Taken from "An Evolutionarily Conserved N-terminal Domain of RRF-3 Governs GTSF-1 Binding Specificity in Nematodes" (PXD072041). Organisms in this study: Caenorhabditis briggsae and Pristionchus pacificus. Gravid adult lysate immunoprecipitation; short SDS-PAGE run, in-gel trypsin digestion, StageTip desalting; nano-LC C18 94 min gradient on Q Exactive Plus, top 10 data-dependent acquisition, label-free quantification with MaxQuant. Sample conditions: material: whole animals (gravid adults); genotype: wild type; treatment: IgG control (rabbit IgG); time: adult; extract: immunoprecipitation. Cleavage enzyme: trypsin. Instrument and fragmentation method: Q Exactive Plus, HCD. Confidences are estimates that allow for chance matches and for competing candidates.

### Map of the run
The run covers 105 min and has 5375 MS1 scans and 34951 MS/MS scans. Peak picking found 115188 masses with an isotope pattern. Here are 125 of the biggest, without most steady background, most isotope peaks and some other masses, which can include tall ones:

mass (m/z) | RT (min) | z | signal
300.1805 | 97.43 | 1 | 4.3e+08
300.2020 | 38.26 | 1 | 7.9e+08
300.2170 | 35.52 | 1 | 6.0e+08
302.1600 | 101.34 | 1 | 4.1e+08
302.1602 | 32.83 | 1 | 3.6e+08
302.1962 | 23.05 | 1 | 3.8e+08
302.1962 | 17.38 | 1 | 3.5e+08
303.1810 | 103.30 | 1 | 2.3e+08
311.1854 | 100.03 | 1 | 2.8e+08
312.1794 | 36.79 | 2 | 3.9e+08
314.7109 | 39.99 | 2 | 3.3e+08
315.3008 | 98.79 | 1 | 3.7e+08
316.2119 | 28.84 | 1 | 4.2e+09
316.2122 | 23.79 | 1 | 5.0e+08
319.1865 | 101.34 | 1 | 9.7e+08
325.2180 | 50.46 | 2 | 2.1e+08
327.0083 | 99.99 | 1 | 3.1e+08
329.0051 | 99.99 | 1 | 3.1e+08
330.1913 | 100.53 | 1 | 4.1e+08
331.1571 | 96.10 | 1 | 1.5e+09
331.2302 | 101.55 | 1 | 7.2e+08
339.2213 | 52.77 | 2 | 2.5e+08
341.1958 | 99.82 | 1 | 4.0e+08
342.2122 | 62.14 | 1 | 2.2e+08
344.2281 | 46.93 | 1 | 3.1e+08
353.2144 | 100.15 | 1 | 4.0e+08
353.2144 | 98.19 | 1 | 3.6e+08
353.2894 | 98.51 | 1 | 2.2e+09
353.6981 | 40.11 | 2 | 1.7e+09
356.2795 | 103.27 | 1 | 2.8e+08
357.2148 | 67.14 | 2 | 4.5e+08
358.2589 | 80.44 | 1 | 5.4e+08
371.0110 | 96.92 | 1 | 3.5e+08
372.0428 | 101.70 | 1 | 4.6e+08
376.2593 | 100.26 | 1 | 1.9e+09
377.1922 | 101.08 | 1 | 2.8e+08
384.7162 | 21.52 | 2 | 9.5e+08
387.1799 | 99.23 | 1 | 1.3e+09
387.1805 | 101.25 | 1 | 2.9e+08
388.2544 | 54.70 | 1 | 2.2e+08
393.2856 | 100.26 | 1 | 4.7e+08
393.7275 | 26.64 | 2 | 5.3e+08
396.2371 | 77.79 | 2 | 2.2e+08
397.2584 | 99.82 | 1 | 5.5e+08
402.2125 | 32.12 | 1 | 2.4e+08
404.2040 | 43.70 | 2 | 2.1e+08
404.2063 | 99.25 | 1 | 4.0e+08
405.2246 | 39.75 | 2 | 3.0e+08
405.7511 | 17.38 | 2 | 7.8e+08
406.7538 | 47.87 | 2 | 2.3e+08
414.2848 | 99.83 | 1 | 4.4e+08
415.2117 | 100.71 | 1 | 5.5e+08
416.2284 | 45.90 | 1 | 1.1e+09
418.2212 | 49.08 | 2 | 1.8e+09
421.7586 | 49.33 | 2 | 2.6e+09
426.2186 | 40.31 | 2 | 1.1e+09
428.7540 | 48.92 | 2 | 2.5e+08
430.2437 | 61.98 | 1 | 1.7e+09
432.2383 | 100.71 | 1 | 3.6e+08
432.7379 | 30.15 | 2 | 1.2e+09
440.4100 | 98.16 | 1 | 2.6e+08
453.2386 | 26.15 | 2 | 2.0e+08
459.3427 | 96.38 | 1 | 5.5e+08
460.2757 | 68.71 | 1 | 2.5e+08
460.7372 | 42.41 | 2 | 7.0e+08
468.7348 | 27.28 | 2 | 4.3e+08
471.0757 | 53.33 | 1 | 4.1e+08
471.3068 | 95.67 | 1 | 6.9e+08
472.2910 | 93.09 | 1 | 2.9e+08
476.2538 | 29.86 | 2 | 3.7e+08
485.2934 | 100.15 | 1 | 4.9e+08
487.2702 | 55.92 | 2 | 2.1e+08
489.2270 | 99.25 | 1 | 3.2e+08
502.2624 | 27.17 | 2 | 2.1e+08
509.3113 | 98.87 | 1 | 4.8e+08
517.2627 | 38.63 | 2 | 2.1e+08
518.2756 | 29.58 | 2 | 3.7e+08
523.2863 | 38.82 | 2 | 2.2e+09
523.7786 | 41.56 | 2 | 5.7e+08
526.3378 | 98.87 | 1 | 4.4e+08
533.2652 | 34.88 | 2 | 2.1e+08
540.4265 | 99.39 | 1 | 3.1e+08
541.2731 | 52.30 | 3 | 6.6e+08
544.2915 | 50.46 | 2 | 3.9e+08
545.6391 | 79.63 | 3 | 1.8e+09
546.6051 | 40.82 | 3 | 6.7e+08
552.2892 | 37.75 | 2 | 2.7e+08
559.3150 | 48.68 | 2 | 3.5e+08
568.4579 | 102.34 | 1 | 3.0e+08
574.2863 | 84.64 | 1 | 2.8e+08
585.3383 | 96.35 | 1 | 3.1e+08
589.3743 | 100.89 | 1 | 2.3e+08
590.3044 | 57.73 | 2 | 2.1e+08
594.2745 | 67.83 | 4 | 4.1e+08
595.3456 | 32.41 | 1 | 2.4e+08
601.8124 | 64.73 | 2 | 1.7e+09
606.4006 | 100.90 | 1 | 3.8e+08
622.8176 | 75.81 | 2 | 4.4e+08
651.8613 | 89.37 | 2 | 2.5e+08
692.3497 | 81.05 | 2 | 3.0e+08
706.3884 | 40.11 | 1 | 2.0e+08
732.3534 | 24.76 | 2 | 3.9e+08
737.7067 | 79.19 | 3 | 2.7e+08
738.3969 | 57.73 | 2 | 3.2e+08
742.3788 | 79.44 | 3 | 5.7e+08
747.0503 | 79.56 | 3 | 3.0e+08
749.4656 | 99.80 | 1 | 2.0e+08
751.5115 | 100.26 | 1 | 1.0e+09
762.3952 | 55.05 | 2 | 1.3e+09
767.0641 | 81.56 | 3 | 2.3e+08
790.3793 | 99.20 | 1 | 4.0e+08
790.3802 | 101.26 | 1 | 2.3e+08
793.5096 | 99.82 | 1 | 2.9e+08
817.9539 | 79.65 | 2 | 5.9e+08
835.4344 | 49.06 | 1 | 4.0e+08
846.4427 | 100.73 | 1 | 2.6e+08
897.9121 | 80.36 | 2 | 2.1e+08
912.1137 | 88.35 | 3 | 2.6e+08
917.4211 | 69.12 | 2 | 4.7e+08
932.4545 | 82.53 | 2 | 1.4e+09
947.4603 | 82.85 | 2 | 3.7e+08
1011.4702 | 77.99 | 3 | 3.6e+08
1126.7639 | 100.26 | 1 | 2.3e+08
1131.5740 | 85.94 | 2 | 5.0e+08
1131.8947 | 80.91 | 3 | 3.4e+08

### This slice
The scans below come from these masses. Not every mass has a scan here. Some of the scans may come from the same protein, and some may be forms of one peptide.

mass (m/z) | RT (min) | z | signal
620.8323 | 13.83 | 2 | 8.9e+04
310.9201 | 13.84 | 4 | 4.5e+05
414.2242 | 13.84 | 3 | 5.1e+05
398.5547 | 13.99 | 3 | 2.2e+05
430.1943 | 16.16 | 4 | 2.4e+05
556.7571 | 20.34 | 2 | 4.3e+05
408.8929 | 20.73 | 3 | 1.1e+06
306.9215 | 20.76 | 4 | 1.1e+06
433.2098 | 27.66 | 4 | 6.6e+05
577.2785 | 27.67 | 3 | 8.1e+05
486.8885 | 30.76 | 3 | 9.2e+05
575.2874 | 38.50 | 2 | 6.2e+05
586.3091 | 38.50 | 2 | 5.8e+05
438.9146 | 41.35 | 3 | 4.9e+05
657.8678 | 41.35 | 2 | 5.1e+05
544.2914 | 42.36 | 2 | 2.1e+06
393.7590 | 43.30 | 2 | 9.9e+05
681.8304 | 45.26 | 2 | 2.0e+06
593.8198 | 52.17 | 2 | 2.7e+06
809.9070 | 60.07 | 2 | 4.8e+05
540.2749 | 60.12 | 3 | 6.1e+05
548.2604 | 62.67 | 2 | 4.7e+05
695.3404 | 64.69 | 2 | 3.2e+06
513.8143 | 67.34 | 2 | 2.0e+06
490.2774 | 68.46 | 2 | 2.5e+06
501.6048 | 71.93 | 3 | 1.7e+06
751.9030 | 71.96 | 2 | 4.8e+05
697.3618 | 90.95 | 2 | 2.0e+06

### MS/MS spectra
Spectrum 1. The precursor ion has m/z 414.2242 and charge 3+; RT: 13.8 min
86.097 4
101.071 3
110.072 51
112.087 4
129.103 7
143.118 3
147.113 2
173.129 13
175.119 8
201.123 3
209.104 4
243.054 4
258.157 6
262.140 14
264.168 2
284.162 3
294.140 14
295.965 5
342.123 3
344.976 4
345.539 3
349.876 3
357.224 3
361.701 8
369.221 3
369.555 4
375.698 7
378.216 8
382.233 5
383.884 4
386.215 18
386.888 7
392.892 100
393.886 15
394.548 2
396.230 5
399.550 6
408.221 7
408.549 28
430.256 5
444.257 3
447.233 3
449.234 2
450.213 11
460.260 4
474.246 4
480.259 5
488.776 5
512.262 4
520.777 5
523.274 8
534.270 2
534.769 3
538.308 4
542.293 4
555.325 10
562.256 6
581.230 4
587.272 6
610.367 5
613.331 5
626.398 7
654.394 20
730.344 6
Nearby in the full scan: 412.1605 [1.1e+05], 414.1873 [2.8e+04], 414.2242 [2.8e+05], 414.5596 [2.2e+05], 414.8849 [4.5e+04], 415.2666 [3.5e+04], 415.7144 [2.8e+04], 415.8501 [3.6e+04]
Assigned peaks: 175.119 -> y1 +R, 450.213 -> y3 +QM[Oxidation], 587.272 -> y4 +H, 294.140 -> y4²⁺, 520.777 -> y8²⁺, 201.123 -> b2 +TV, 357.224 -> b3 +R, 555.325 -> b5 +PT, 654.394 -> b6 +V, 396.230 -> b7²⁺ +H, 460.260 -> b8²⁺ +Q, 258.157 -> y2-CH4SO, 386.215 -> y3-CH4SO, 523.274 -> y4-CH4SO, 262.140 -> y4-CH4SO²⁺, 488.776 -> y8-CH4SO²⁺, 512.262 -> y8-NH3²⁺, 173.129 -> a2, 626.398 -> a6, 392.892 -> precursor-CH4SO³⁺, 408.221 -> precursor-H2O³⁺, 408.549 -> precursor-NH3³⁺, 101.071 -> immonium Q, 110.072 -> immonium H, 112.087 -> immonium R-NH3
ID: TVRPTVHQM[Oxidation]R
ID confidence: 99%
Source protein: Serine/threonine-protein phosphatase (WBGene00112650, A0A2A6BKD4, Pristionchus pacificus)

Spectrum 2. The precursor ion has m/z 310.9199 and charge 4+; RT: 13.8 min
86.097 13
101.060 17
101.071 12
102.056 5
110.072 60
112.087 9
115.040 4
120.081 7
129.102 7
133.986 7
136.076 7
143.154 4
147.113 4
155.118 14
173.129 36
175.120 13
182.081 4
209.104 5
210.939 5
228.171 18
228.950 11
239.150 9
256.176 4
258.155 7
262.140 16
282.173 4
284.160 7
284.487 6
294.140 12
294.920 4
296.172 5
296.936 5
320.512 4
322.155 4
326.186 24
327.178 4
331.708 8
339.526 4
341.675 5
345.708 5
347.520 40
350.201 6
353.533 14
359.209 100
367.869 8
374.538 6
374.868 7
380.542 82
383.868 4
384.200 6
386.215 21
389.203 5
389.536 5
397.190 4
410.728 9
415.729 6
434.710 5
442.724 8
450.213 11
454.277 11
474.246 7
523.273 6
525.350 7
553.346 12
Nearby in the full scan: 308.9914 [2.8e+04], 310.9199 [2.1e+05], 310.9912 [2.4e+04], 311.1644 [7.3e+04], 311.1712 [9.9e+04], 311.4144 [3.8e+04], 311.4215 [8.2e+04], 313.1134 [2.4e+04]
The same neutral mass as scan 1, at another charge and at about the same time. Recurring here: scan 1's y1, y3 and y4²⁺.
Assigned peaks: 175.120 -> y1 +R, 322.155 -> y2 +M[Oxidation], 450.213 -> y3 +Q, 294.140 -> y4²⁺ +H, 442.724 -> y7²⁺ +PTV, 347.520 -> y8³⁺ +R, 380.542 -> y9³⁺ +V, 454.277 -> b4, 258.155 -> y2-CH4SO, 386.215 -> y3-CH4SO, 523.273 -> y4-CH4SO, 262.140 -> y4-CH4SO²⁺, 410.728 -> y7-CH4SO²⁺, 173.129 -> a2, 294.920 -> precursor-CH4SO⁴⁺, 101.071 -> immonium Q, 110.072 -> immonium H, 112.087 -> immonium R-NH3
ID: TVRPTVHQM[Oxidation]R
ID confidence: 99%
Source protein: Serine/threonine-protein phosphatase (WBGene00112650, A0A2A6BKD4, Pristionchus pacificus)

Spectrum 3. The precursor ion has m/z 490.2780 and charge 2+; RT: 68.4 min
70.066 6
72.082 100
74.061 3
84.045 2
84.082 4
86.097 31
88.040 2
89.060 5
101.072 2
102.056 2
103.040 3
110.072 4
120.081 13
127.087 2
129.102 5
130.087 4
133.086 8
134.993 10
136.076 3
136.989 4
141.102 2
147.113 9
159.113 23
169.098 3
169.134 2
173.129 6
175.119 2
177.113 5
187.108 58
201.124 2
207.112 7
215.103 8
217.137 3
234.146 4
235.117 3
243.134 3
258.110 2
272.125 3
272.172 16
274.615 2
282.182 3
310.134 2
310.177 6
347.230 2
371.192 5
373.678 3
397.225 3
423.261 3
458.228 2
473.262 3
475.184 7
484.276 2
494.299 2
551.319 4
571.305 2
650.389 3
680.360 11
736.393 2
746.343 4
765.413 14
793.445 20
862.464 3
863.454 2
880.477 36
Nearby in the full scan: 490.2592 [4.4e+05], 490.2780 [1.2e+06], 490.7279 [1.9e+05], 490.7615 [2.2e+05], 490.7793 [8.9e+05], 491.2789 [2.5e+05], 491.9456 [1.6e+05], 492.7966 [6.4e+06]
Assigned peaks: 147.113 -> y1 +K, 310.177 -> y2 +Y, 423.261 -> y3 +L, 551.319 -> y4 +Q, 680.360 -> y5 +E, 793.445 -> y6 +L, 397.225 -> y6²⁺, 880.477 -> y7 +S, 187.108 -> b2 +VS, 129.102 -> y1-H2O, 130.087 -> y1-NH3, 862.464 -> y7-H2O, 863.454 -> y7-NH3, 169.098 -> b2-H2O, 282.182 -> b3-H2O, 159.113 -> a2, 173.129 -> int SL-CO, 201.124 -> int SL, 243.134 -> int LE, 258.110 -> int EQ, 371.192 -> int LEQ, 458.228 -> int SLEQ, 484.276 -> int LEQL, 72.082 -> immonium V, 84.045 -> immonium E-H2O, 84.082 -> immonium K-NH3, 86.097 -> immonium L/I, 101.072 -> immonium Q, 102.056 -> immonium E, 136.076 -> immonium Y
ID: VSLEQLYK
ID confidence: 99%
Source protein: Serine/threonine-protein phosphatase (WBGene00112650, A0A2A6BKD4, Pristionchus pacificus)

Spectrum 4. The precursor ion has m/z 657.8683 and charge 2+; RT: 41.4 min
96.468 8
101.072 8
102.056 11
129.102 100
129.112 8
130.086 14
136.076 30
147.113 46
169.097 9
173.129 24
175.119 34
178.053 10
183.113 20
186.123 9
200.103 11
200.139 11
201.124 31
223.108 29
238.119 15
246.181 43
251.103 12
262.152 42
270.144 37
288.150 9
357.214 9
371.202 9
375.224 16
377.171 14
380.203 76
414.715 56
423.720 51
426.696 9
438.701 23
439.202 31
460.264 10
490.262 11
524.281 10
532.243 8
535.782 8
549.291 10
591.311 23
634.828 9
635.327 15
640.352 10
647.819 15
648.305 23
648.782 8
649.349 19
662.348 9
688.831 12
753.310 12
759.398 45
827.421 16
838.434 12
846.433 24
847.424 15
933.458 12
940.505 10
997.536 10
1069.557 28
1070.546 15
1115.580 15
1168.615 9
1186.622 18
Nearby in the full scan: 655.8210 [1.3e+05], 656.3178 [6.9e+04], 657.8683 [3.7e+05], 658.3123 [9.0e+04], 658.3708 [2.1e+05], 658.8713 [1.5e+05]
Assigned peaks: 147.113 -> y1 +K, 246.181 -> y2 +V, 375.224 -> y3 +E, 1115.580 -> y9, 1186.622 -> y10 +A, 200.139 -> b2 +KA, 827.421 -> b7, 940.505 -> b8 +I, 1069.557 -> b9 +E, 1168.615 -> b10 +V, 129.102 -> y1-H2O, 130.086 -> y1-NH3, 357.214 -> y3-H2O, 549.291 -> y9-H2O²⁺, 183.113 -> b2-NH3, 649.349 -> precursor-NH3²⁺, 101.072 -> immonium Q, 102.056 -> immonium E
ID: KAQEEQIIEVK
ID confidence: 99%
Source protein: Serine/threonine-protein phosphatase (WBGene00112650, A0A2A6BKD4, Pristionchus pacificus)

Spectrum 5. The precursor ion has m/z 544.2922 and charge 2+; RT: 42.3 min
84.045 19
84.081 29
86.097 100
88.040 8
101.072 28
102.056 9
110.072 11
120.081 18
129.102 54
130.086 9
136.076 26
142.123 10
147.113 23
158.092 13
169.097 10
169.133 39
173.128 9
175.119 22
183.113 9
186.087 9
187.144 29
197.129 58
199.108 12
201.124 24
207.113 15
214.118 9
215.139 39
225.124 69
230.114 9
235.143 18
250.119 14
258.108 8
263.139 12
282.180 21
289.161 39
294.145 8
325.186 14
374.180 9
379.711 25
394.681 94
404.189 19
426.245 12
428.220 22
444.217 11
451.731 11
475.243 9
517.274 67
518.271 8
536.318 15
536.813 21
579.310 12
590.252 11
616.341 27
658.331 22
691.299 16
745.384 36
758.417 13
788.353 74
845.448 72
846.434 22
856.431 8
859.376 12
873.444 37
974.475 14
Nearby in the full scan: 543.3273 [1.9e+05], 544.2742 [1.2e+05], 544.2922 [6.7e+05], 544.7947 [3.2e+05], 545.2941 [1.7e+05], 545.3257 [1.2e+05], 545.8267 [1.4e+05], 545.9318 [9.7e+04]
Assigned peaks: 175.119 -> y1 +R, 289.161 -> y2 +N, 404.189 -> y3 +D, 517.274 -> y4 +L, 616.341 -> y5 +V, 745.384 -> y6 +E, 873.444 -> y7 +Q, 215.139 -> b2 +LT, 158.092 -> y1-NH3, 428.220 -> y7-H2O²⁺, 197.129 -> b2-H2O, 325.186 -> b3-H2O, 187.144 -> a2, 84.045 -> immonium E-H2O, 86.097 -> immonium L/I, 88.040 -> immonium D, 101.072 -> immonium Q, 102.056 -> immonium E
ID: LTQEVLDNR
ID confidence: 99%
Source protein: Cytochrome P450 (WBGene00118939, A0A454XVX9, Pristionchus pacificus)

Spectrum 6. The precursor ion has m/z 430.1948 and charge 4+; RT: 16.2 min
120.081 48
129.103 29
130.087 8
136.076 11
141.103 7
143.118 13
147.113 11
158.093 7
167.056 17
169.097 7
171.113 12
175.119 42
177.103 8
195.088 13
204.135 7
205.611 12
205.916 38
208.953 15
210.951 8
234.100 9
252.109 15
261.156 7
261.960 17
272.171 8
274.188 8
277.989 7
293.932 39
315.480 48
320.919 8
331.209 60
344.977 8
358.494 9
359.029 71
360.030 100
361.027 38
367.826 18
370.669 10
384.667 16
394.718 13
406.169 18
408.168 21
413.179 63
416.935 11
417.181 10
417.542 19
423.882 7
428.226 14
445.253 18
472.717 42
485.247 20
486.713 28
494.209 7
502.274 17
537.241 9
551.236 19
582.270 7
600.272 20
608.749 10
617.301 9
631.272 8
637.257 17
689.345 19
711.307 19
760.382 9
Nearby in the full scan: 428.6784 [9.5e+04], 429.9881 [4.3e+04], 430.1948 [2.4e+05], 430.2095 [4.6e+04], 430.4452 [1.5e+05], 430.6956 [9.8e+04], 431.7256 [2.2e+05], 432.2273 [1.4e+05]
Assigned peaks: 175.119 -> y1 +R, 274.188 -> y2 +V, 331.209 -> y3 +G, 445.253 -> y4 +N, 502.274 -> y5 +G, 617.301 -> y6 +D, 252.109 -> b3 +GGH, 631.272 -> b8, 384.667 -> b9²⁺ +H, 413.179 -> b10²⁺ +G, 486.713 -> b11²⁺ +F, 551.236 -> b12²⁺ +E, 367.826 -> b12³⁺, 608.749 -> b13²⁺ +D, 406.169 -> b13³⁺, 637.257 -> b14²⁺ +G, 158.093 -> y1-NH3, 428.226 -> y4-NH3, 485.247 -> y5-NH3, 600.272 -> y6-NH3, 234.100 -> b3-H2O, 120.081 -> immonium F
ID: GGHGGGHAHGFEDGNGVR
ID confidence: 99%
Source protein: Serine/threonine-protein phosphatase (WBGene00112650, A0A2A6BKD4, Pristionchus pacificus)

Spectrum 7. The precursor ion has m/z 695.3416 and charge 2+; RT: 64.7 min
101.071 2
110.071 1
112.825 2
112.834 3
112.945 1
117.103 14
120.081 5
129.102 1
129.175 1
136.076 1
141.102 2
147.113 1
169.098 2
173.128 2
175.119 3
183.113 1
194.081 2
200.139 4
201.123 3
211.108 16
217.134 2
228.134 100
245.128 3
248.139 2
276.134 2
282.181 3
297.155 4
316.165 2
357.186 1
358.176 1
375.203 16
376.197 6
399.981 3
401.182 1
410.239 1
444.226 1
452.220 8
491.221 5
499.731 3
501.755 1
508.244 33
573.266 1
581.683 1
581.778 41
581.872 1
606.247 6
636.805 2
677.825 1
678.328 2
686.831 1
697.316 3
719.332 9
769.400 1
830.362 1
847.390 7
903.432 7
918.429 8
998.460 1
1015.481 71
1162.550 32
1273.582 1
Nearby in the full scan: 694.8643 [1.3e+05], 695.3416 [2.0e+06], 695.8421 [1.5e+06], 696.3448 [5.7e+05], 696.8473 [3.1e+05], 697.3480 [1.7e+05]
Assigned peaks: 175.119 -> y1 +R, 376.197 -> y3 +NS, 491.221 -> y4 +D, 606.247 -> y5 +D, 719.332 -> y6 +L, 847.390 -> y7 +Q, 918.429 -> y8 +A, 1015.481 -> y9 +P, 508.244 -> y9²⁺, 1162.550 -> y10 +F, 581.778 -> y10²⁺, 228.134 -> b2 +VQ, 375.203 -> b3 +F, 830.362 -> y7-NH3, 998.460 -> y9-NH3, 499.731 -> y9-NH3²⁺, 573.266 -> y10-NH3²⁺, 1273.582 -> y11-NH3, 636.805 -> y11-H2O²⁺, 211.108 -> b2-NH3, 358.176 -> b3-NH3, 200.139 -> a2, 686.831 -> precursor-NH3²⁺, 141.102 -> int PA-CO, 169.098 -> int PA, 217.134 -> int FP-CO, 245.128 -> int FP, 248.139 -> int QF-CO, 276.134 -> int QF, 297.155 -> int PAQ, 316.165 -> int FPA, 410.239 -> int PAQL, 444.226 -> int QFPA, 101.071 -> immonium Q, 120.081 -> immonium F
ID: VQFPAQLDDNSR
ID confidence: 99%
Source protein: Serine/threonine-protein phosphatase (WBGene00112650, A0A2A6BKD4, Pristionchus pacificus)

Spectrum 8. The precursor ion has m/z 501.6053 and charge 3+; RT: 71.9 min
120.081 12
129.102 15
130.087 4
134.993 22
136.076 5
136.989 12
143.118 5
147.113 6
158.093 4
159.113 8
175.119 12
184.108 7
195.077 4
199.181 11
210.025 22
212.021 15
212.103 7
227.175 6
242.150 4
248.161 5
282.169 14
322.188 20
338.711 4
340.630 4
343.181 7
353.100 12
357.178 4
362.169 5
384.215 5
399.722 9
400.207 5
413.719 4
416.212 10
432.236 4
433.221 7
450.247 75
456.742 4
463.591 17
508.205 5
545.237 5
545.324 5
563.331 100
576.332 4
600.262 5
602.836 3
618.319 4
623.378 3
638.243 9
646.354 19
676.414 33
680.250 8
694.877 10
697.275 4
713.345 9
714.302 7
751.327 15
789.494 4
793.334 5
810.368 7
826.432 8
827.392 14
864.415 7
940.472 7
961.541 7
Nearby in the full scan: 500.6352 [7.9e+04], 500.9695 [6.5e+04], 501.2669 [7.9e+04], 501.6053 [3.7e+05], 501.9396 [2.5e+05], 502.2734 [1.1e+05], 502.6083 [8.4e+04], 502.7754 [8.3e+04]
Assigned peaks: 175.119 -> y1 +R, 322.188 -> y2 +F, 450.247 -> y3 +Q, 563.331 -> y4 +I, 282.169 -> y4²⁺, 676.414 -> y5 +L, 338.711 -> y5²⁺, 789.494 -> y6 +I, 961.541 -> y8 +GD, 545.324 -> y9²⁺ +K, 602.836 -> y10²⁺ +D, 646.354 -> y11²⁺ +S, 694.877 -> y12²⁺ +P, 463.591 -> y12³⁺, 212.103 -> b2 +NP, 714.302 -> b7, 827.392 -> b8 +I, 940.472 -> b9 +L, 158.093 -> y1-NH3, 432.236 -> y3-H2O, 433.221 -> y3-NH3, 195.077 -> b2-NH3, 697.275 -> b7-NH3, 810.368 -> b8-NH3, 184.108 -> a2, 199.181 -> int IL-CO, 227.175 -> int IL, 242.150 -> int IQ, 600.262 -> int PSDKGD, 120.081 -> immonium F
ID: NPSDKGDILIQFR
ID confidence: 99%
Source protein: Serine/threonine-protein phosphatase (WBGene00112650, A0A2A6BKD4, Pristionchus pacificus)

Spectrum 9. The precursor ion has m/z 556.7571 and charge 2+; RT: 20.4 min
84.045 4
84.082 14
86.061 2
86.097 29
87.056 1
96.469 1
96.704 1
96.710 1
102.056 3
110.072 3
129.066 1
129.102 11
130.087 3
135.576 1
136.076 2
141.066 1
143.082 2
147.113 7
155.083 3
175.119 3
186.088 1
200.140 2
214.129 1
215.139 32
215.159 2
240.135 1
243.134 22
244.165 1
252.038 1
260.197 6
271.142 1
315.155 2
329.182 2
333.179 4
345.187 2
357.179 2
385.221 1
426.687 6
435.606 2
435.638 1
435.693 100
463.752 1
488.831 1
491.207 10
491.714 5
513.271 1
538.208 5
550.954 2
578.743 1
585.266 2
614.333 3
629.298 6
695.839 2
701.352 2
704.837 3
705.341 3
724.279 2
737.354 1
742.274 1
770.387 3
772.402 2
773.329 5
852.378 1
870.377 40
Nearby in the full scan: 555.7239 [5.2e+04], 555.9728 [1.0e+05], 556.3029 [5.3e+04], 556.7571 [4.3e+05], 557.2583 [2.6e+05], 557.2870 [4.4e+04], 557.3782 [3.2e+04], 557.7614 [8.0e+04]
Assigned peaks: 147.113 -> y1 +K, 333.179 -> y3 +GE, 585.266 -> y5 +HD, 773.329 -> y7 +GM, 870.377 -> y8 +P, 435.693 -> y8²⁺, 243.134 -> b2 +IE, 129.102 -> y1-H2O, 130.087 -> y1-NH3, 426.687 -> y8-H2O²⁺, 491.207 -> y9-H2O²⁺, 215.139 -> a2, 155.083 -> int PG, 538.208 -> int PGMHD, 84.045 -> immonium E-H2O, 84.082 -> immonium K-NH3, 86.097 -> immonium L/I, 102.056 -> immonium E, 110.072 -> immonium H
ID: IEPGMHDGEK
ID confidence: 75%
Lower-ranked matches: something else (25%)
Source protein: Serine/threonine-protein phosphatase (WBGene00112650, A0A2A6BKD4, Pristionchus pacificus), if the peptide is right

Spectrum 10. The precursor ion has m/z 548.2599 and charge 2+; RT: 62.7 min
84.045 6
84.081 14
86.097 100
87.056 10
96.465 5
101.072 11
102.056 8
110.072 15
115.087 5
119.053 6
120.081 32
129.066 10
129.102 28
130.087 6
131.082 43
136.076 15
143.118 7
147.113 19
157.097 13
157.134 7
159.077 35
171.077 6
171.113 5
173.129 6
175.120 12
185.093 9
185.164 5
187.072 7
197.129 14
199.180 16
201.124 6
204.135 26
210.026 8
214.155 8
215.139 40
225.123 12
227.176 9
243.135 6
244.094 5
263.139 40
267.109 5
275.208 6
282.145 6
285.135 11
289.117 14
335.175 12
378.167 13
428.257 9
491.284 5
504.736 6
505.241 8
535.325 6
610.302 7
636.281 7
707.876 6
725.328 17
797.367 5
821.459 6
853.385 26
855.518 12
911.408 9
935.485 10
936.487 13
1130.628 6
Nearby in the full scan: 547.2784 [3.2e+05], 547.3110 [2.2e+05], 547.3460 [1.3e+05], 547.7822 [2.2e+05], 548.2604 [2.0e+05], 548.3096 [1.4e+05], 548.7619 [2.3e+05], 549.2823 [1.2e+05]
Assigned peaks: 147.113 -> y1 +K, 204.135 -> y2 +G, 335.175 -> y3 +M, 610.302 -> y5 +FQ, 725.328 -> y6 +D, 853.385 -> y8 +GA, 243.135 -> b2 +EL, 129.102 -> y1-H2O, 130.087 -> y1-NH3, 225.123 -> b2-H2O, 282.145 -> b3-H2O, 102.056 -> a1, 215.139 -> a2, 244.094 -> int GAD, 84.045 -> immonium E-H2O, 84.081 -> immonium K-NH3, 86.097 -> immonium L/I, 101.072 -> immonium Q, 120.081 -> immonium F
ID: ELGADFQMGK
ID confidence: 99%
Source protein: Cytochrome P450 (WBGene00118939, A0A454XVX9, Pristionchus pacificus)

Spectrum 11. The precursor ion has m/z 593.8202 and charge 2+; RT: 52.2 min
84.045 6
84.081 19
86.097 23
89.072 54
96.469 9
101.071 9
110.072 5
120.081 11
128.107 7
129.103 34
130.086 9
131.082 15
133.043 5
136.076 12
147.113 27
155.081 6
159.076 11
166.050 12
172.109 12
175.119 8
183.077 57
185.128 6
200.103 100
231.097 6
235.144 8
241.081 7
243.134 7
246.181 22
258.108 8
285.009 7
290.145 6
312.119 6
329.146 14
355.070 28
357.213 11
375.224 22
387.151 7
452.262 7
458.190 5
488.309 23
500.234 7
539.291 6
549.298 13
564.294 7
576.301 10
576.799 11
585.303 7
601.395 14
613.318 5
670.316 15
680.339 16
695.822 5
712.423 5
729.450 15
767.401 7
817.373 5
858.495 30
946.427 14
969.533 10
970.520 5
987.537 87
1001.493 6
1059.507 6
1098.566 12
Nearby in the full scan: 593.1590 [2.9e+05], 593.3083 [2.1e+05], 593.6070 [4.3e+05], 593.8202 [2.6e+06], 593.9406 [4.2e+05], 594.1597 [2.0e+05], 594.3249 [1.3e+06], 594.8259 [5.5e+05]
Compared with scan 4, this peptide measures about 128.10 Da lighter. Shared peaks include that scan's y1, y2 and y3.
Assigned peaks: 147.113 -> y1 +K, 246.181 -> y2 +V, 375.224 -> y3 +E, 488.309 -> y4 +I, 601.395 -> y5 +I, 729.450 -> y6 +Q, 858.495 -> y7 +E, 987.537 -> y8 +E, 200.103 -> b2 +AQ, 329.146 -> b3 +E, 458.190 -> b4 +E, 129.103 -> y1-H2O, 130.086 -> y1-NH3, 357.213 -> y3-H2O, 712.423 -> y6-NH3, 969.533 -> y8-H2O, 1098.566 -> y9-NH3, 549.298 -> y9-H2O²⁺, 183.077 -> b2-NH3, 312.119 -> b3-NH3, 172.109 -> a2, 585.303 -> precursor-NH3²⁺, 243.134 -> int IE, 258.108 -> int QE, 387.151 -> int QEE, 500.234 -> int EEQI, 84.045 -> immonium E-H2O, 84.081 -> immonium K-NH3, 86.097 -> immonium L/I, 101.071 -> immonium Q
ID: AQEEQIIEVK
ID confidence: 99%
Source protein: Serine/threonine-protein phosphatase (WBGene00112650, A0A2A6BKD4, Pristionchus pacificus)

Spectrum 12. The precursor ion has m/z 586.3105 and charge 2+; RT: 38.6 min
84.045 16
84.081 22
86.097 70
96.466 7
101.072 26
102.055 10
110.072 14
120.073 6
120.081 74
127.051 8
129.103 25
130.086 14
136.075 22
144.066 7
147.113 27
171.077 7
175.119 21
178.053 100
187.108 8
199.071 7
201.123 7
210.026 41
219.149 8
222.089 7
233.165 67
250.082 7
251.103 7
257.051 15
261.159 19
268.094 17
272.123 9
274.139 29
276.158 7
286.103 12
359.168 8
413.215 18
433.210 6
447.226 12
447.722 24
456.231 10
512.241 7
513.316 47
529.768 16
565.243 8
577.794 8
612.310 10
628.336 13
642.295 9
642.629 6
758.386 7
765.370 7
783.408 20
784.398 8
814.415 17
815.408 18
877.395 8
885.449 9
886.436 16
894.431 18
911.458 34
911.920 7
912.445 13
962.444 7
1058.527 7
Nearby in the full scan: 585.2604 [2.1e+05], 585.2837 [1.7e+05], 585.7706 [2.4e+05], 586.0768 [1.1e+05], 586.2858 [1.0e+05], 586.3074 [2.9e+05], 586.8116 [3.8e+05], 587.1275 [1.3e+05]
Assigned peaks: 147.113 -> y1 +K, 276.158 -> y2 +E, 413.215 -> y3 +H, 783.408 -> y6 +EQI, 911.458 -> y7 +Q, 456.231 -> y7²⁺, 1058.527 -> y8 +F, 529.768 -> y8²⁺, 261.159 -> b2 +LF, 129.103 -> y1-H2O, 130.086 -> y1-NH3, 894.431 -> y7-NH3, 447.226 -> y7-H2O²⁺, 447.722 -> y7-NH3²⁺, 233.165 -> a2, 577.794 -> precursor-NH3²⁺, 84.045 -> immonium E-H2O, 84.081 -> immonium K-NH3, 86.097 -> immonium L/I, 101.072 -> immonium Q, 102.055 -> immonium E, 110.072 -> immonium H, 120.081 -> immonium F
ID: LFQEQIHEK
ID confidence: 90%
Source protein: glucuronosyltransferase (WBGene00095609, A0A2A6BWT9, Pristionchus pacificus)

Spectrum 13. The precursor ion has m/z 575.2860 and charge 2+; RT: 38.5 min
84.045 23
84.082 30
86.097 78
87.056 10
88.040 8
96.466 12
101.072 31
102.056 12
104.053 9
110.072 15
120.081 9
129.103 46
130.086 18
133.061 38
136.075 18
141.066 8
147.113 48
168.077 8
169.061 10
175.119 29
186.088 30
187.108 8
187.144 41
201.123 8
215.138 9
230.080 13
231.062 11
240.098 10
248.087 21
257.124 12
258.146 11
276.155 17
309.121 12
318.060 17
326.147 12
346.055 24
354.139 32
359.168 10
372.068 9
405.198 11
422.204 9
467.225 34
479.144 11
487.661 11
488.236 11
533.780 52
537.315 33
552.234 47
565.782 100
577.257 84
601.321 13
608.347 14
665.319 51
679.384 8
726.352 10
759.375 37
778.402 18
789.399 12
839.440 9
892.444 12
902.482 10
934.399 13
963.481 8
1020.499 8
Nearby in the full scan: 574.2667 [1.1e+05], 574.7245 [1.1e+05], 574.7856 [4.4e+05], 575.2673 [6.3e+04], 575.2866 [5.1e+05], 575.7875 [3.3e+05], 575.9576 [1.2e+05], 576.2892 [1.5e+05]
Assigned peaks: 147.113 -> y1 +K, 276.155 -> y2 +E, 405.198 -> y3 +E, 552.234 -> y4 +M[Oxidation], 665.319 -> y5 +I, 778.402 -> y6 +L, 892.444 -> y7 +N, 963.481 -> y8 +A, 1020.499 -> y9 +G, 186.088 -> b2 +QG, 257.124 -> b3 +A, 129.103 -> y1-H2O, 130.086 -> y1-NH3, 258.146 -> y2-H2O, 488.236 -> y4-CH4SO, 601.321 -> y5-CH4SO, 168.077 -> b2-H2O, 169.061 -> b2-NH3, 240.098 -> b3-NH3, 354.139 -> b4-NH3, 467.225 -> b5-NH3, 101.072 -> a1, 565.782 -> precursor-H2O²⁺, 84.045 -> immonium E-H2O, 84.082 -> immonium K-NH3, 86.097 -> immonium L/I, 87.056 -> immonium N, 102.056 -> immonium E, 104.053 -> immonium M
ID: QGANLIM[Oxidation]EEK isolated at M+1
ID confidence: 99%
Source protein: Serine/threonine-protein phosphatase (WBGene00112650, A0A2A6BKD4, Pristionchus pacificus)

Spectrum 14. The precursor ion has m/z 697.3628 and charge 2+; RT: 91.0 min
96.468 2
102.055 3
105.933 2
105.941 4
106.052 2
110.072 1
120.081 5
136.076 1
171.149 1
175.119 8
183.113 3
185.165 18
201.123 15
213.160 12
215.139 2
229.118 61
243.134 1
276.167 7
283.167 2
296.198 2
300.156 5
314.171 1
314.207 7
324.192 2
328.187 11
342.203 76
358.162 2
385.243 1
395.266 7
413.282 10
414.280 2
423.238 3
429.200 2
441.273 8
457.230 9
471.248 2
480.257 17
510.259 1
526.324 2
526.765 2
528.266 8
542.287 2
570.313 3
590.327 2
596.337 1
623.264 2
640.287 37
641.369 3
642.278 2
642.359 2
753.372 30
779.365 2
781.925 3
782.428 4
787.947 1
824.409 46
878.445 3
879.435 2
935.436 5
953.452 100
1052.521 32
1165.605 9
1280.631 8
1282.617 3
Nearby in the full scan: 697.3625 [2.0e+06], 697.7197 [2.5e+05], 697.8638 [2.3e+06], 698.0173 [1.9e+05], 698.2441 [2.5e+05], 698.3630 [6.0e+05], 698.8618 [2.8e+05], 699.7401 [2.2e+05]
Assigned peaks: 175.119 -> y1 +R, 276.167 -> y2 +T, 423.238 -> y3 +F, 480.257 -> y4 +G, 640.287 -> y5 +C[Carbamidomethyl], 753.372 -> y6 +L, 824.409 -> y7 +A, 953.452 -> y8 +E, 1052.521 -> y9 +V, 526.765 -> y9²⁺, 1165.605 -> y10 +L, 1280.631 -> y11 +D, 229.118 -> b2 +ID, 342.203 -> b3 +L, 441.273 -> b4 +V, 570.313 -> b5 +E, 623.264 -> y5-NH3, 935.436 -> y8-H2O, 324.192 -> b3-H2O, 201.123 -> a2, 314.207 -> a3, 185.165 -> int LV-CO, 213.160 -> int LV, 300.156 -> int VEA, 314.171 -> int EAL, 328.187 -> int DLV, 457.230 -> int DLVE, 102.055 -> immonium E, 120.081 -> immonium F
ID: IDLVEALC[Carbamidomethyl]GFTR
ID confidence: 99%
Source protein: Serine/threonine-protein phosphatase (WBGene00112650, A0A2A6BKD4, Pristionchus pacificus)

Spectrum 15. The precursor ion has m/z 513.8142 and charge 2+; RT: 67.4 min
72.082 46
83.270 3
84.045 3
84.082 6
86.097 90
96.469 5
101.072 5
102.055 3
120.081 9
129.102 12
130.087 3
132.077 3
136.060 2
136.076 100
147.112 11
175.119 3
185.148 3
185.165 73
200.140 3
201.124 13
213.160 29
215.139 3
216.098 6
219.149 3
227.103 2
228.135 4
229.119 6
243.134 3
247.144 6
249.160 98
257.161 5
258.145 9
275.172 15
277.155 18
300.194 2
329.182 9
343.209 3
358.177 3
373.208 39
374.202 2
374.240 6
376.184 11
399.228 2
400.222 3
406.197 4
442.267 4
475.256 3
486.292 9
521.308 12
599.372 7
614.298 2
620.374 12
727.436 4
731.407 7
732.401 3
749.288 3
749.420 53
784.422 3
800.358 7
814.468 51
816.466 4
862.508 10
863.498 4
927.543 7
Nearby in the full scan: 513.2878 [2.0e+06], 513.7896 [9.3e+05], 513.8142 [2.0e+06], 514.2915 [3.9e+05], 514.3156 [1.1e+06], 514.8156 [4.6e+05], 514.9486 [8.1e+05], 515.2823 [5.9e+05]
Assigned peaks: 147.112 -> y1 +K, 373.208 -> y3 +PE, 486.292 -> y4 +L, 599.372 -> y5 +L, 727.436 -> y6 +Q, 814.468 -> y7 +S, 927.543 -> y8 +L, 213.160 -> b2 +VL, 300.194 -> b3 +S, 129.102 -> y1-H2O, 130.087 -> y1-NH3, 258.145 -> y2-H2O, 399.228 -> y7-NH3²⁺, 862.508 -> b8-H2O, 185.165 -> a2, 201.124 -> int LS, 216.098 -> int SQ, 227.103 -> int PE, 329.182 -> int LSQ, 442.267 -> int LSQL, 72.082 -> immonium V, 84.045 -> immonium E-H2O, 84.082 -> immonium K-NH3, 86.097 -> immonium L/I, 101.072 -> immonium Q, 102.055 -> immonium E
ID: VLSQLLPEK
ID confidence: 99%
Source protein: Serine/threonine-protein phosphatase (WBGene00112650, A0A2A6BKD4, Pristionchus pacificus)
Looks chimeric with: YIEVFVQK, charge 2, m/z 513.29; its peaks: 275.172 -> y2, 277.155 -> b2, 374.240 -> y3, 406.197 -> b3, 521.308 -> y4, 620.374 -> y5, 749.420 -> y6

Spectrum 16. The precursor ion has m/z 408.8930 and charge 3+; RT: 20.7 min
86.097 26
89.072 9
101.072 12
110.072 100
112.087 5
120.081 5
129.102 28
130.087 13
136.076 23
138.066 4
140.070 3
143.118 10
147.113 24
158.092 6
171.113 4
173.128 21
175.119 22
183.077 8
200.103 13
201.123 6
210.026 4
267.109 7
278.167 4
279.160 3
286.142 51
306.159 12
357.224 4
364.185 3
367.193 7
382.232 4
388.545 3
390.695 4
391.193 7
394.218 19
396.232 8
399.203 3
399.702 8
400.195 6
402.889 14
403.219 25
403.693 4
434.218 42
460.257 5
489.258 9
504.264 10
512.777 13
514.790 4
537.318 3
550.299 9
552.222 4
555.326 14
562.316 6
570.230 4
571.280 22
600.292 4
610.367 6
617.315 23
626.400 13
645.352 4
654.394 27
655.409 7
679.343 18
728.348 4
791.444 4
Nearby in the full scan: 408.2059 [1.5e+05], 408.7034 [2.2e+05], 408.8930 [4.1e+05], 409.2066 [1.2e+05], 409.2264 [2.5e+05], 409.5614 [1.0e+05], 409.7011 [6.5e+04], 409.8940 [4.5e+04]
Compared with scan 2, this peptide measures about 15.99 Da lighter. Shared peaks include scan 2's y1. Shifted by that mass, divided by the ion's charge: that scan's y2 to 306.159, y3 to 434.218, y4²⁺ to 286.142.
Assigned peaks: 175.119 -> y1 +R, 306.159 -> y2 +M, 434.218 -> y3 +Q, 571.280 -> y4 +H, 286.142 -> y4²⁺, 512.777 -> y8²⁺, 562.316 -> y9²⁺ +V, 201.123 -> b2 +TV, 357.224 -> b3 +R, 555.326 -> b5 +PT, 278.167 -> b5²⁺, 654.394 -> b6 +V, 791.444 -> b7 +H, 396.232 -> b7²⁺, 460.257 -> b8²⁺ +Q, 158.092 -> y1-NH3, 504.264 -> y8-NH3²⁺, 537.318 -> b5-H2O, 173.128 -> a2, 626.400 -> a6, 402.889 -> precursor-H2O³⁺, 403.219 -> precursor-NH3³⁺, 101.072 -> immonium Q, 110.072 -> immonium H, 112.087 -> immonium R-NH3
ID: TVRPTVHQMR
ID confidence: 99%
Source protein: Serine/threonine-protein phosphatase (WBGene00112650, A0A2A6BKD4, Pristionchus pacificus)

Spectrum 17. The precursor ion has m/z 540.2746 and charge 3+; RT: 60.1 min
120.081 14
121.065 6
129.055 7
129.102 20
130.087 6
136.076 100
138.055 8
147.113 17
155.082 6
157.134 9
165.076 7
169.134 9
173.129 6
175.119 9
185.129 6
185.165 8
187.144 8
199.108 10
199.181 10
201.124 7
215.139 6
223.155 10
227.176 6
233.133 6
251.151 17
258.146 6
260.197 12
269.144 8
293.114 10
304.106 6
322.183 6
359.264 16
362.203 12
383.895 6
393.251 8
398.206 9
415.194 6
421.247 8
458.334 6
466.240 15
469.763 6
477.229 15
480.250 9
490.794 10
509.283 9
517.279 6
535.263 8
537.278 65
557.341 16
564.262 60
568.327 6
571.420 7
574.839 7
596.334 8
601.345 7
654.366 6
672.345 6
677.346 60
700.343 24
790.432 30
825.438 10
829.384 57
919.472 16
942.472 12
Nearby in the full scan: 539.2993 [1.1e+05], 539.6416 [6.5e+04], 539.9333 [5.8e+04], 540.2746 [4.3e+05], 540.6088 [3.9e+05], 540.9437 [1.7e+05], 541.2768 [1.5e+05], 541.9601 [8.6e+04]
Assigned peaks: 147.113 -> y1 +K, 362.203 -> y3 +SQ, 477.229 -> y4 +D, 564.262 -> y5 +S, 677.346 -> y6 +L, 790.432 -> y7 +I, 919.472 -> y8 +E, 251.151 -> b2 +HI, 466.240 -> b4 +SQ, 537.278 -> b5 +A, 269.144 -> b5²⁺, 700.343 -> b6 +Y, 829.384 -> b7 +E, 415.194 -> b7²⁺, 942.472 -> b8 +I, 129.102 -> y1-H2O, 130.087 -> y1-NH3, 258.146 -> y2-NH3, 223.155 -> a2, 509.283 -> a5, 672.345 -> a6, 173.129 -> int IS-CO, 199.181 -> int IL-CO, 201.124 -> int IS, 227.176 -> int IL, 293.114 -> int YE, 136.076 -> immonium Y
ID: HISQAYEILSDSQK
ID confidence: 99%
Source protein: Serine/threonine-protein phosphatase (WBGene00112650, A0A2A6BKD4, Pristionchus pacificus)

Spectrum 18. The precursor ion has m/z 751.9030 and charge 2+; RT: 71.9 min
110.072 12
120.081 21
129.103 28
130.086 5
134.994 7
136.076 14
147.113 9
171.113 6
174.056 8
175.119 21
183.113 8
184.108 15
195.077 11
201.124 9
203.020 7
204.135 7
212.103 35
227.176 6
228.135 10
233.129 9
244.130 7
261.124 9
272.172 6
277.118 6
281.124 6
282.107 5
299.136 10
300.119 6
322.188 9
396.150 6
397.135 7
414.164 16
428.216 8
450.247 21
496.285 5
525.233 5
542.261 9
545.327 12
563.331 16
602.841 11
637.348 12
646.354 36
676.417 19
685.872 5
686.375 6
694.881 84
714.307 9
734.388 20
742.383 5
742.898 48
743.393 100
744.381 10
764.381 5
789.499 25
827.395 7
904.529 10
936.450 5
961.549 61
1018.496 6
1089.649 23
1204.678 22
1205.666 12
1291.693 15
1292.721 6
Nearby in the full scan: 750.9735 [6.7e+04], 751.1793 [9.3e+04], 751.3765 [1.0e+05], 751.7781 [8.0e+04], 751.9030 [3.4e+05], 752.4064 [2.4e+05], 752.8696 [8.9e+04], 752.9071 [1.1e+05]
The same neutral mass as scan 8, in a different charge state and at about the same time. Recurring here: scan 8's y4, y5, y6, y8, y9²⁺, y10²⁺, y11²⁺ and y12²⁺.
Assigned peaks: 175.119 -> y1 +R, 322.188 -> y2 +F, 450.247 -> y3 +Q, 563.331 -> y4 +I, 676.417 -> y5 +L, 789.499 -> y6 +I, 904.529 -> y7 +D, 961.549 -> y8 +G, 1089.649 -> y9 +K, 545.327 -> y9²⁺, 1204.678 -> y10 +D, 602.841 -> y10²⁺, 1291.693 -> y11 +S, 646.354 -> y11²⁺, 694.881 -> y12²⁺ +P, 212.103 -> b2 +NP, 299.136 -> b3 +S, 414.164 -> b4 +D, 542.261 -> b5 +K, 714.307 -> b7 +GD, 827.395 -> b8 +I, 637.348 -> y11-H2O²⁺, 685.872 -> y12-H2O²⁺, 686.375 -> y12-NH3²⁺, 195.077 -> b2-NH3, 281.124 -> b3-H2O, 282.107 -> b3-NH3, 396.150 -> b4-H2O, 397.135 -> b4-NH3, 525.233 -> b5-NH3, 184.108 -> a2, 742.898 -> precursor-H2O²⁺, 743.393 -> precursor-NH3²⁺, 227.176 -> int IL, 244.130 -> int DK, 300.119 -> int PSD, 428.216 -> int PSDK, 120.081 -> immonium F
ID: NPSDKGDILIQFR
ID confidence: 99%
Source protein: Serine/threonine-protein phosphatase (WBGene00112650, A0A2A6BKD4, Pristionchus pacificus)

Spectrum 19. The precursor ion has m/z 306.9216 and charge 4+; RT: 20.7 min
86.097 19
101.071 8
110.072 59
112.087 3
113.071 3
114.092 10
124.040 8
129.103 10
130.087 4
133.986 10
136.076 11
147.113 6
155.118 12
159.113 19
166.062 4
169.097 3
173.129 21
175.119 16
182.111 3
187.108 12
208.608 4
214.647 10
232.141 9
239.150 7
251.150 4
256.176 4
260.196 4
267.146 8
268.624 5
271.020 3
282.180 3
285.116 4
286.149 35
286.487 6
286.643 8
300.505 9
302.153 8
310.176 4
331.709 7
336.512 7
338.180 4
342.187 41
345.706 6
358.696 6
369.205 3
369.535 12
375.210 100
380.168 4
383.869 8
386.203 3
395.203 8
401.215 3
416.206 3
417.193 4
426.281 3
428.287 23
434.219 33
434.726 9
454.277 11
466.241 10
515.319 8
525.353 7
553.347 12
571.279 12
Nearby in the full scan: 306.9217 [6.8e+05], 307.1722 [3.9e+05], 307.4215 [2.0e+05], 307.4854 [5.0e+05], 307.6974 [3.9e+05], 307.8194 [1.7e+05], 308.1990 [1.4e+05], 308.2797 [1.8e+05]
The same neutral mass as scan 16, at another charge and at about the same time. Shared peaks include scan 16's y1, y3 and y4.
Assigned peaks: 175.119 -> y1 +R, 434.219 -> y3 +QM, 571.279 -> y4 +H, 386.203 -> y6²⁺ +TV, 434.726 -> y7²⁺ +P, 342.187 -> y8³⁺ +R, 375.210 -> y9³⁺ +V, 454.277 -> b4, 416.206 -> y3-H2O, 417.193 -> y3-NH3, 173.129 -> a2, 426.281 -> a4, 256.176 -> int VR, 338.180 -> int TVH, 466.241 -> int TVHQ, 101.071 -> immonium Q, 110.072 -> immonium H, 112.087 -> immonium R-NH3
ID: TVRPTVHQMR
ID confidence: 99%
Source protein: Serine/threonine-protein phosphatase (WBGene00112650, A0A2A6BKD4, Pristionchus pacificus)

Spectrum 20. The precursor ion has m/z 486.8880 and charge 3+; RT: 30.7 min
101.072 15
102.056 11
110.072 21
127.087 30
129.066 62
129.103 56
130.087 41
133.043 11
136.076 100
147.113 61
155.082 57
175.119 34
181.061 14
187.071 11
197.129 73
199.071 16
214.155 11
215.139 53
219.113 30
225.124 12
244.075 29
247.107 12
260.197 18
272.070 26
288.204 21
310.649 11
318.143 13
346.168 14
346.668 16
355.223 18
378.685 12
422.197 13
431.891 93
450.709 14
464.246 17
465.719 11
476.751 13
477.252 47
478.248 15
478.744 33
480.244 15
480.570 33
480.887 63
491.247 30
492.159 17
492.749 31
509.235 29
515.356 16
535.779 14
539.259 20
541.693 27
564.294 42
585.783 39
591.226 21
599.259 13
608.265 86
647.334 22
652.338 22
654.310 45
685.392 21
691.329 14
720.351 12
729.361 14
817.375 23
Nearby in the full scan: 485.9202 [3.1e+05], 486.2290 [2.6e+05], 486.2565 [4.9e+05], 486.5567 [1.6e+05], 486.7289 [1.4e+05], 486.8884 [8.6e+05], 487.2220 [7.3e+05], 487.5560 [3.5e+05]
Assigned peaks: 147.113 -> y1 +K, 260.197 -> y2 +I, 515.356 -> y5 +GVV, 355.223 -> y7²⁺ +GH, 492.749 -> y9²⁺ +C[Carbamidomethyl]D, 585.783 -> y11²⁺ +GE, 129.103 -> y1-H2O, 130.087 -> y1-NH3, 272.070 -> b2-NH3, 492.159 -> b9-H2O²⁺, 541.693 -> b10-H2O²⁺, 591.226 -> b11-H2O²⁺, 101.072 -> a1, 480.887 -> precursor-H2O³⁺, 102.056 -> immonium E, 110.072 -> immonium H, 133.043 -> immonium C(cam)
ID: QC[Carbamidomethyl]GEC[Carbamidomethyl]DGHGVVIK
ID confidence: 99%
Source protein: Serine/threonine-protein phosphatase (WBGene00112650, A0A2A6BKD4, Pristionchus pacificus)

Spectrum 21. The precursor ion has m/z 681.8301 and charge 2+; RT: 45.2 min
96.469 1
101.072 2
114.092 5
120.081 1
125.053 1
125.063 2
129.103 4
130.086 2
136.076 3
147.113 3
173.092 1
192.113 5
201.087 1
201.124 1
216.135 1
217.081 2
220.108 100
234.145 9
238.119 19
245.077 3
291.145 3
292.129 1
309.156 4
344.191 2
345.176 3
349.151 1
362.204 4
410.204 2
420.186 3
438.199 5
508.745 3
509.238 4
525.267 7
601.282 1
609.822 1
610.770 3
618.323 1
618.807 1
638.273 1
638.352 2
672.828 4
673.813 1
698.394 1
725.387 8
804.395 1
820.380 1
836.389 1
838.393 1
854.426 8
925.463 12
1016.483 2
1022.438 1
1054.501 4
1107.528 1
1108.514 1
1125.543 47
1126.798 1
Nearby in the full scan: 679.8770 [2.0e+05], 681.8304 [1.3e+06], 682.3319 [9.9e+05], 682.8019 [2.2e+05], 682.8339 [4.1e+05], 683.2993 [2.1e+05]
Assigned peaks: none made
ID: unknown

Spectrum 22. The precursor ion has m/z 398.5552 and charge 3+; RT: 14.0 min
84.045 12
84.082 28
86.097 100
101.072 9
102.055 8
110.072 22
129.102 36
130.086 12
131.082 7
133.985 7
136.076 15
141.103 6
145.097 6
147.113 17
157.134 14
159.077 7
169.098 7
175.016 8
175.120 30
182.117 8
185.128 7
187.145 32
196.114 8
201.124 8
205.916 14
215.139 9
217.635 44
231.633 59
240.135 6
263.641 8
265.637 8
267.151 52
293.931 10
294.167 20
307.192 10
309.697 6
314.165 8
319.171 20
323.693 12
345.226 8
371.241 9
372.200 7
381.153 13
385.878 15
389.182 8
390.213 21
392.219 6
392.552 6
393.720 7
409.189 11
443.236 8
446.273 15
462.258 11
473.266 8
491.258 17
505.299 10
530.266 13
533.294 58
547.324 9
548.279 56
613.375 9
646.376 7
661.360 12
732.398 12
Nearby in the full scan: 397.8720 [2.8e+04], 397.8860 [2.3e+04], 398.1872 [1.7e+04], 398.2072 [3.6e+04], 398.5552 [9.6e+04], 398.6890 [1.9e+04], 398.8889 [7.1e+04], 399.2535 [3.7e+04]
Assigned peaks: 175.120 -> y1 +R, 319.171 -> y3 +SG, 390.213 -> y4 +A, 491.258 -> y5 +T, 548.279 -> y6 +G, 661.360 -> y7 +L, 732.398 -> y8 +A, 294.167 -> b2 +RH, 196.114 -> b3²⁺ +P, 462.258 -> b4 +A, 231.633 -> b4²⁺, 533.294 -> b5 +A, 267.151 -> b5²⁺, 646.376 -> b6 +L, 323.693 -> b6²⁺, 372.200 -> y4-H2O, 530.266 -> y6-H2O, 265.637 -> y6-H2O²⁺, 393.720 -> b8-H2O²⁺, 505.299 -> a5, 392.552 -> precursor-H2O³⁺, 131.082 -> int GT-CO, 141.103 -> int PA-CO, 157.134 -> int AL-CO, 159.077 -> int GT, 169.098 -> int PA, 185.128 -> int AL, 240.135 -> int PAA, 86.097 -> immonium L/I, 110.072 -> immonium H
ID: RHPAALGTASGR
ID confidence: 99%
Source protein: DUF155 domain-containing protein (WBGene00107455, A0A454XWI4, Pristionchus pacificus)

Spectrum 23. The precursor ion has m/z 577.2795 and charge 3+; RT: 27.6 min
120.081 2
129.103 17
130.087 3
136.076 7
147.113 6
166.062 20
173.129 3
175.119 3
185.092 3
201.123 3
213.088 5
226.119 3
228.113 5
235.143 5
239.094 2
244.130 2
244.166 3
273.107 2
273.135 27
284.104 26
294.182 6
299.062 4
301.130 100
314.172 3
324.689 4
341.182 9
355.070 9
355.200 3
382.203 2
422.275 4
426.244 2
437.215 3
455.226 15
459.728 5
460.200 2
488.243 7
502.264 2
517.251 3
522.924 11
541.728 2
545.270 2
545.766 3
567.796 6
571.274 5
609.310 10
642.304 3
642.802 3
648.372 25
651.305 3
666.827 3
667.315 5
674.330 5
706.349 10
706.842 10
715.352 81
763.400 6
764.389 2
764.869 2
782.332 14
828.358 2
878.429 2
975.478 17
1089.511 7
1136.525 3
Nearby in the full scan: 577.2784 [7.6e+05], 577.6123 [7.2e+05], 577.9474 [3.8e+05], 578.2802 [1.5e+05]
Assigned peaks: 147.113 -> y1 +K, 294.182 -> y2 +F, 422.275 -> y3 +K, 648.372 -> y5 +PE, 324.689 -> y5²⁺, 763.400 -> y6 +D, 382.203 -> y6²⁺, 878.429 -> y7 +D, 975.478 -> y8 +P, 488.243 -> y8²⁺, 1089.511 -> y9 +N, 545.270 -> y9²⁺, 609.310 -> y10²⁺ +K, 666.827 -> y11²⁺ +D, 715.352 -> y12²⁺ +P, 522.924 -> y13³⁺ +H, 301.130 -> b2 +YH, 541.728 -> b9²⁺, 129.103 -> y1-H2O, 130.087 -> y1-NH3, 706.349 -> y12-H2O²⁺, 706.842 -> y12-NH3²⁺, 273.135 -> a2, 571.274 -> precursor-H2O³⁺, 185.092 -> int PD-CO, 213.088 -> int PD, 244.130 -> int DK, 341.182 -> int PDK, 355.200 -> int PEK, 455.226 -> int PDKN, 502.264 -> int PEKF, 120.081 -> immonium F, 136.076 -> immonium Y
ID: YHPDKNPDDPEKFK
ID confidence: 99%
Source protein: Serine/threonine-protein phosphatase (WBGene00112650, A0A2A6BKD4, Pristionchus pacificus)

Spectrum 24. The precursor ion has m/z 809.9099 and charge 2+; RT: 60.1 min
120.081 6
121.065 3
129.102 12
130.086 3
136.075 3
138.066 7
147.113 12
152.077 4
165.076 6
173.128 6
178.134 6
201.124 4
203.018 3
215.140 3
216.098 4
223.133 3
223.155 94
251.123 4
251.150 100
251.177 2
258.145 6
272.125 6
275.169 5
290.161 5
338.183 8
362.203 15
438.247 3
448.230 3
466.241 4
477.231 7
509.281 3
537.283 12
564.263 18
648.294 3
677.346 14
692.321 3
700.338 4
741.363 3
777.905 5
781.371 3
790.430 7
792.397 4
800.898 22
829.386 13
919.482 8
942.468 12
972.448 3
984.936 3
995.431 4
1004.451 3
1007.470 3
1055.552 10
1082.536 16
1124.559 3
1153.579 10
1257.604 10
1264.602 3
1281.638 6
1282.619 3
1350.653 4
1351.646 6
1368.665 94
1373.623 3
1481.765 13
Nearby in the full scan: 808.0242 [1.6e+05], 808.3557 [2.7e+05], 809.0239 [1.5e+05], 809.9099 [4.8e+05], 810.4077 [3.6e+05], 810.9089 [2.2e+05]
The same neutral mass as scan 17, at another charge and at about the same time. Shared peaks include that scan's b8, y1, y3, y4, y5, y6, y7 and y8.
Assigned peaks: 147.113 -> y1 +K, 275.169 -> y2 +Q, 362.203 -> y3 +S, 477.231 -> y4 +D, 564.263 -> y5 +S, 677.346 -> y6 +L, 790.430 -> y7 +I, 919.482 -> y8 +E, 1082.536 -> y9 +Y, 1153.579 -> y10 +A, 1281.638 -> y11 +Q, 1368.665 -> y12 +S, 251.150 -> b2 +HI, 338.183 -> b3 +S, 466.241 -> b4 +Q, 537.283 -> b5 +A, 700.338 -> b6 +Y, 829.386 -> b7 +E, 942.468 -> b8 +I, 1055.552 -> b9 +L, 1257.604 -> b11 +SD, 129.102 -> y1-H2O, 130.086 -> y1-NH3, 258.145 -> y2-NH3, 1264.602 -> y11-NH3, 1350.653 -> y12-H2O, 1351.646 -> y12-NH3, 448.230 -> b4-H2O, 223.155 -> a2, 438.247 -> a4, 509.281 -> a5, 800.898 -> precursor-H2O²⁺, 173.128 -> int IS-CO, 201.124 -> int IS, 216.098 -> int SQ, 136.075 -> immonium Y
ID: HISQAYEILSDSQK
ID confidence: 99%
Source protein: Serine/threonine-protein phosphatase (WBGene00112650, A0A2A6BKD4, Pristionchus pacificus)

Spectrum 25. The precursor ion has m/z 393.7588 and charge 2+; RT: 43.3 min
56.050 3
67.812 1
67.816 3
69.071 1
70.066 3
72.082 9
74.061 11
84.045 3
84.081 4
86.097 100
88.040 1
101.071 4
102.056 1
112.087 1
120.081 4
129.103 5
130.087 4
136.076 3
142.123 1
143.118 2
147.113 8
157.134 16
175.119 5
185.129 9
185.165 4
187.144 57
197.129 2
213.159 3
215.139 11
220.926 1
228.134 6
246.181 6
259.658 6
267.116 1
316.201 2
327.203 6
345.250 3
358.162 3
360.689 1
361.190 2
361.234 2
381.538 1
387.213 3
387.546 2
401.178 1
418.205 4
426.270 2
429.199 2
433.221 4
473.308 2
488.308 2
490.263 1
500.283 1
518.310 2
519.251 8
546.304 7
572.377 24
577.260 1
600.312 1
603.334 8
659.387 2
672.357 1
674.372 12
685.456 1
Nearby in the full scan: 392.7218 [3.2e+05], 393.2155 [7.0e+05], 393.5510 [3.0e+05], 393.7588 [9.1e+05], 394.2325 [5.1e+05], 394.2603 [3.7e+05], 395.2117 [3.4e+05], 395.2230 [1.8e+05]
Assigned peaks: 147.113 -> y1 +K, 246.181 -> y2 +V, 345.250 -> y3 +V, 473.308 -> y4 +Q, 572.377 -> y5 +V, 685.456 -> y6 +I, 215.139 -> b2 +TI, 129.103 -> y1-H2O, 130.087 -> y1-NH3, 197.129 -> b2-H2O, 74.061 -> a1, 187.144 -> a2, 185.165 -> int IV-CO, 213.159 -> int IV, 228.134 -> int VQ, 327.203 -> int VQV, 426.270 -> int VQVV, 72.082 -> immonium V, 84.045 -> immonium Q-NH3, 84.081 -> immonium K-NH3, 86.097 -> immonium L/I, 101.071 -> immonium Q
ID: TIVQVVK
ID confidence: 95%
Source protein: glucuronosyltransferase (WBGene00095609, A0A2A6BWT9, Pristionchus pacificus)

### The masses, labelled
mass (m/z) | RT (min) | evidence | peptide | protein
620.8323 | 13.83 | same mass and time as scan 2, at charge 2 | TVRPTVHQM[Oxidation]R | Serine/threonine-protein phosphatase (A0A2A6BKD4)
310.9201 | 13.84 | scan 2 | TVRPTVHQM[Oxidation]R | Serine/threonine-protein phosphatase (A0A2A6BKD4)
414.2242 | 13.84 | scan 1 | TVRPTVHQM[Oxidation]R | Serine/threonine-protein phosphatase (A0A2A6BKD4)
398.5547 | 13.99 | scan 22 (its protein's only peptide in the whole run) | RHPAALGTASGR | DUF155 domain-containing protein (A0A454XWI4) (rests on one peptide)
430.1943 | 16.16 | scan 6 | GGHGGGHAHGFEDGNGVR | Serine/threonine-protein phosphatase (A0A2A6BKD4)
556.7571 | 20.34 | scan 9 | IEPGMHDGEK (uncertain) | Serine/threonine-protein phosphatase (A0A2A6BKD4), if the peptide is right
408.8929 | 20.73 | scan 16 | TVRPTVHQMR | Serine/threonine-protein phosphatase (A0A2A6BKD4)
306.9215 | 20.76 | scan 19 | TVRPTVHQMR | Serine/threonine-protein phosphatase (A0A2A6BKD4)
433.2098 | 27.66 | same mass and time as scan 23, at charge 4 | YHPDKNPDDPEKFK | Serine/threonine-protein phosphatase (A0A2A6BKD4)
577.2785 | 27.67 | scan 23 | YHPDKNPDDPEKFK | Serine/threonine-protein phosphatase (A0A2A6BKD4)
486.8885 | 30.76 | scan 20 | QC[Carbamidomethyl]GEC[Carbamidomethyl]DGHGVVIK | Serine/threonine-protein phosphatase (A0A2A6BKD4)
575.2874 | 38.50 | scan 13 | QGANLIM[Oxidation]EEK isolated at M+1 | Serine/threonine-protein phosphatase (A0A2A6BKD4)
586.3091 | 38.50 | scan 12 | LFQEQIHEK | glucuronosyltransferase (A0A2A6BWT9)
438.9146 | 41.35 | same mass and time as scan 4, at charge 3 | KAQEEQIIEVK | Serine/threonine-protein phosphatase (A0A2A6BKD4)
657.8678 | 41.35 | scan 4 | KAQEEQIIEVK | Serine/threonine-protein phosphatase (A0A2A6BKD4)
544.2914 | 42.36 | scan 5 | LTQEVLDNR | Cytochrome P450 (A0A454XVX9)
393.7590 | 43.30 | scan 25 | TIVQVVK | glucuronosyltransferase (A0A2A6BWT9)
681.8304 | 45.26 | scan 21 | unassigned | -
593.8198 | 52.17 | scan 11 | AQEEQIIEVK | Serine/threonine-protein phosphatase (A0A2A6BKD4)
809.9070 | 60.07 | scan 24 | HISQAYEILSDSQK | Serine/threonine-protein phosphatase (A0A2A6BKD4)
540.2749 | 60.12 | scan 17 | HISQAYEILSDSQK | Serine/threonine-protein phosphatase (A0A2A6BKD4)
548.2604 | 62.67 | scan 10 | ELGADFQMGK | Cytochrome P450 (A0A454XVX9)
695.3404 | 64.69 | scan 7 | VQFPAQLDDNSR | Serine/threonine-protein phosphatase (A0A2A6BKD4)
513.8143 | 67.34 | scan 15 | VLSQLLPEK | Serine/threonine-protein phosphatase (A0A2A6BKD4)
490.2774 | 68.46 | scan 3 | VSLEQLYK | Serine/threonine-protein phosphatase (A0A2A6BKD4)
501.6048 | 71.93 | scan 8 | NPSDKGDILIQFR | Serine/threonine-protein phosphatase (A0A2A6BKD4)
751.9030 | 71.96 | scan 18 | NPSDKGDILIQFR | Serine/threonine-protein phosphatase (A0A2A6BKD4)
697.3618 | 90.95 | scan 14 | IDLVEALC[Carbamidomethyl]GFTR | Serine/threonine-protein phosphatase (A0A2A6BKD4)

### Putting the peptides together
- Scans 1, 2, 3, 4, 6, 7, 8, 11, 13, 14, 15, 16, 17, 18, 19, 20, 23 and 24: 13 peptides of Serine/threonine-protein phosphatase (WBGene00112650, A0A2A6BKD4, Pristionchus pacificus). These scans cover residues 1211-1238, 1284-1301, 1330-1342, 1382-1392, 1435-1456, 1494-1518, 1520-1528 and 1555-1572 of its 1576 residues. Scan 9 may belong here too.
- Scans 5 and 10: 2 peptides of Cytochrome P450 (WBGene00118939, A0A454XVX9, Pristionchus pacificus). These scans cover residues 250-258 and 376-385 of its 499 residues.
- Scans 12 and 25: 2 peptides of glucuronosyltransferase (WBGene00095609, A0A2A6BWT9, Pristionchus pacificus). These scans cover residues 617-625 and 710-716 of its 859 residues.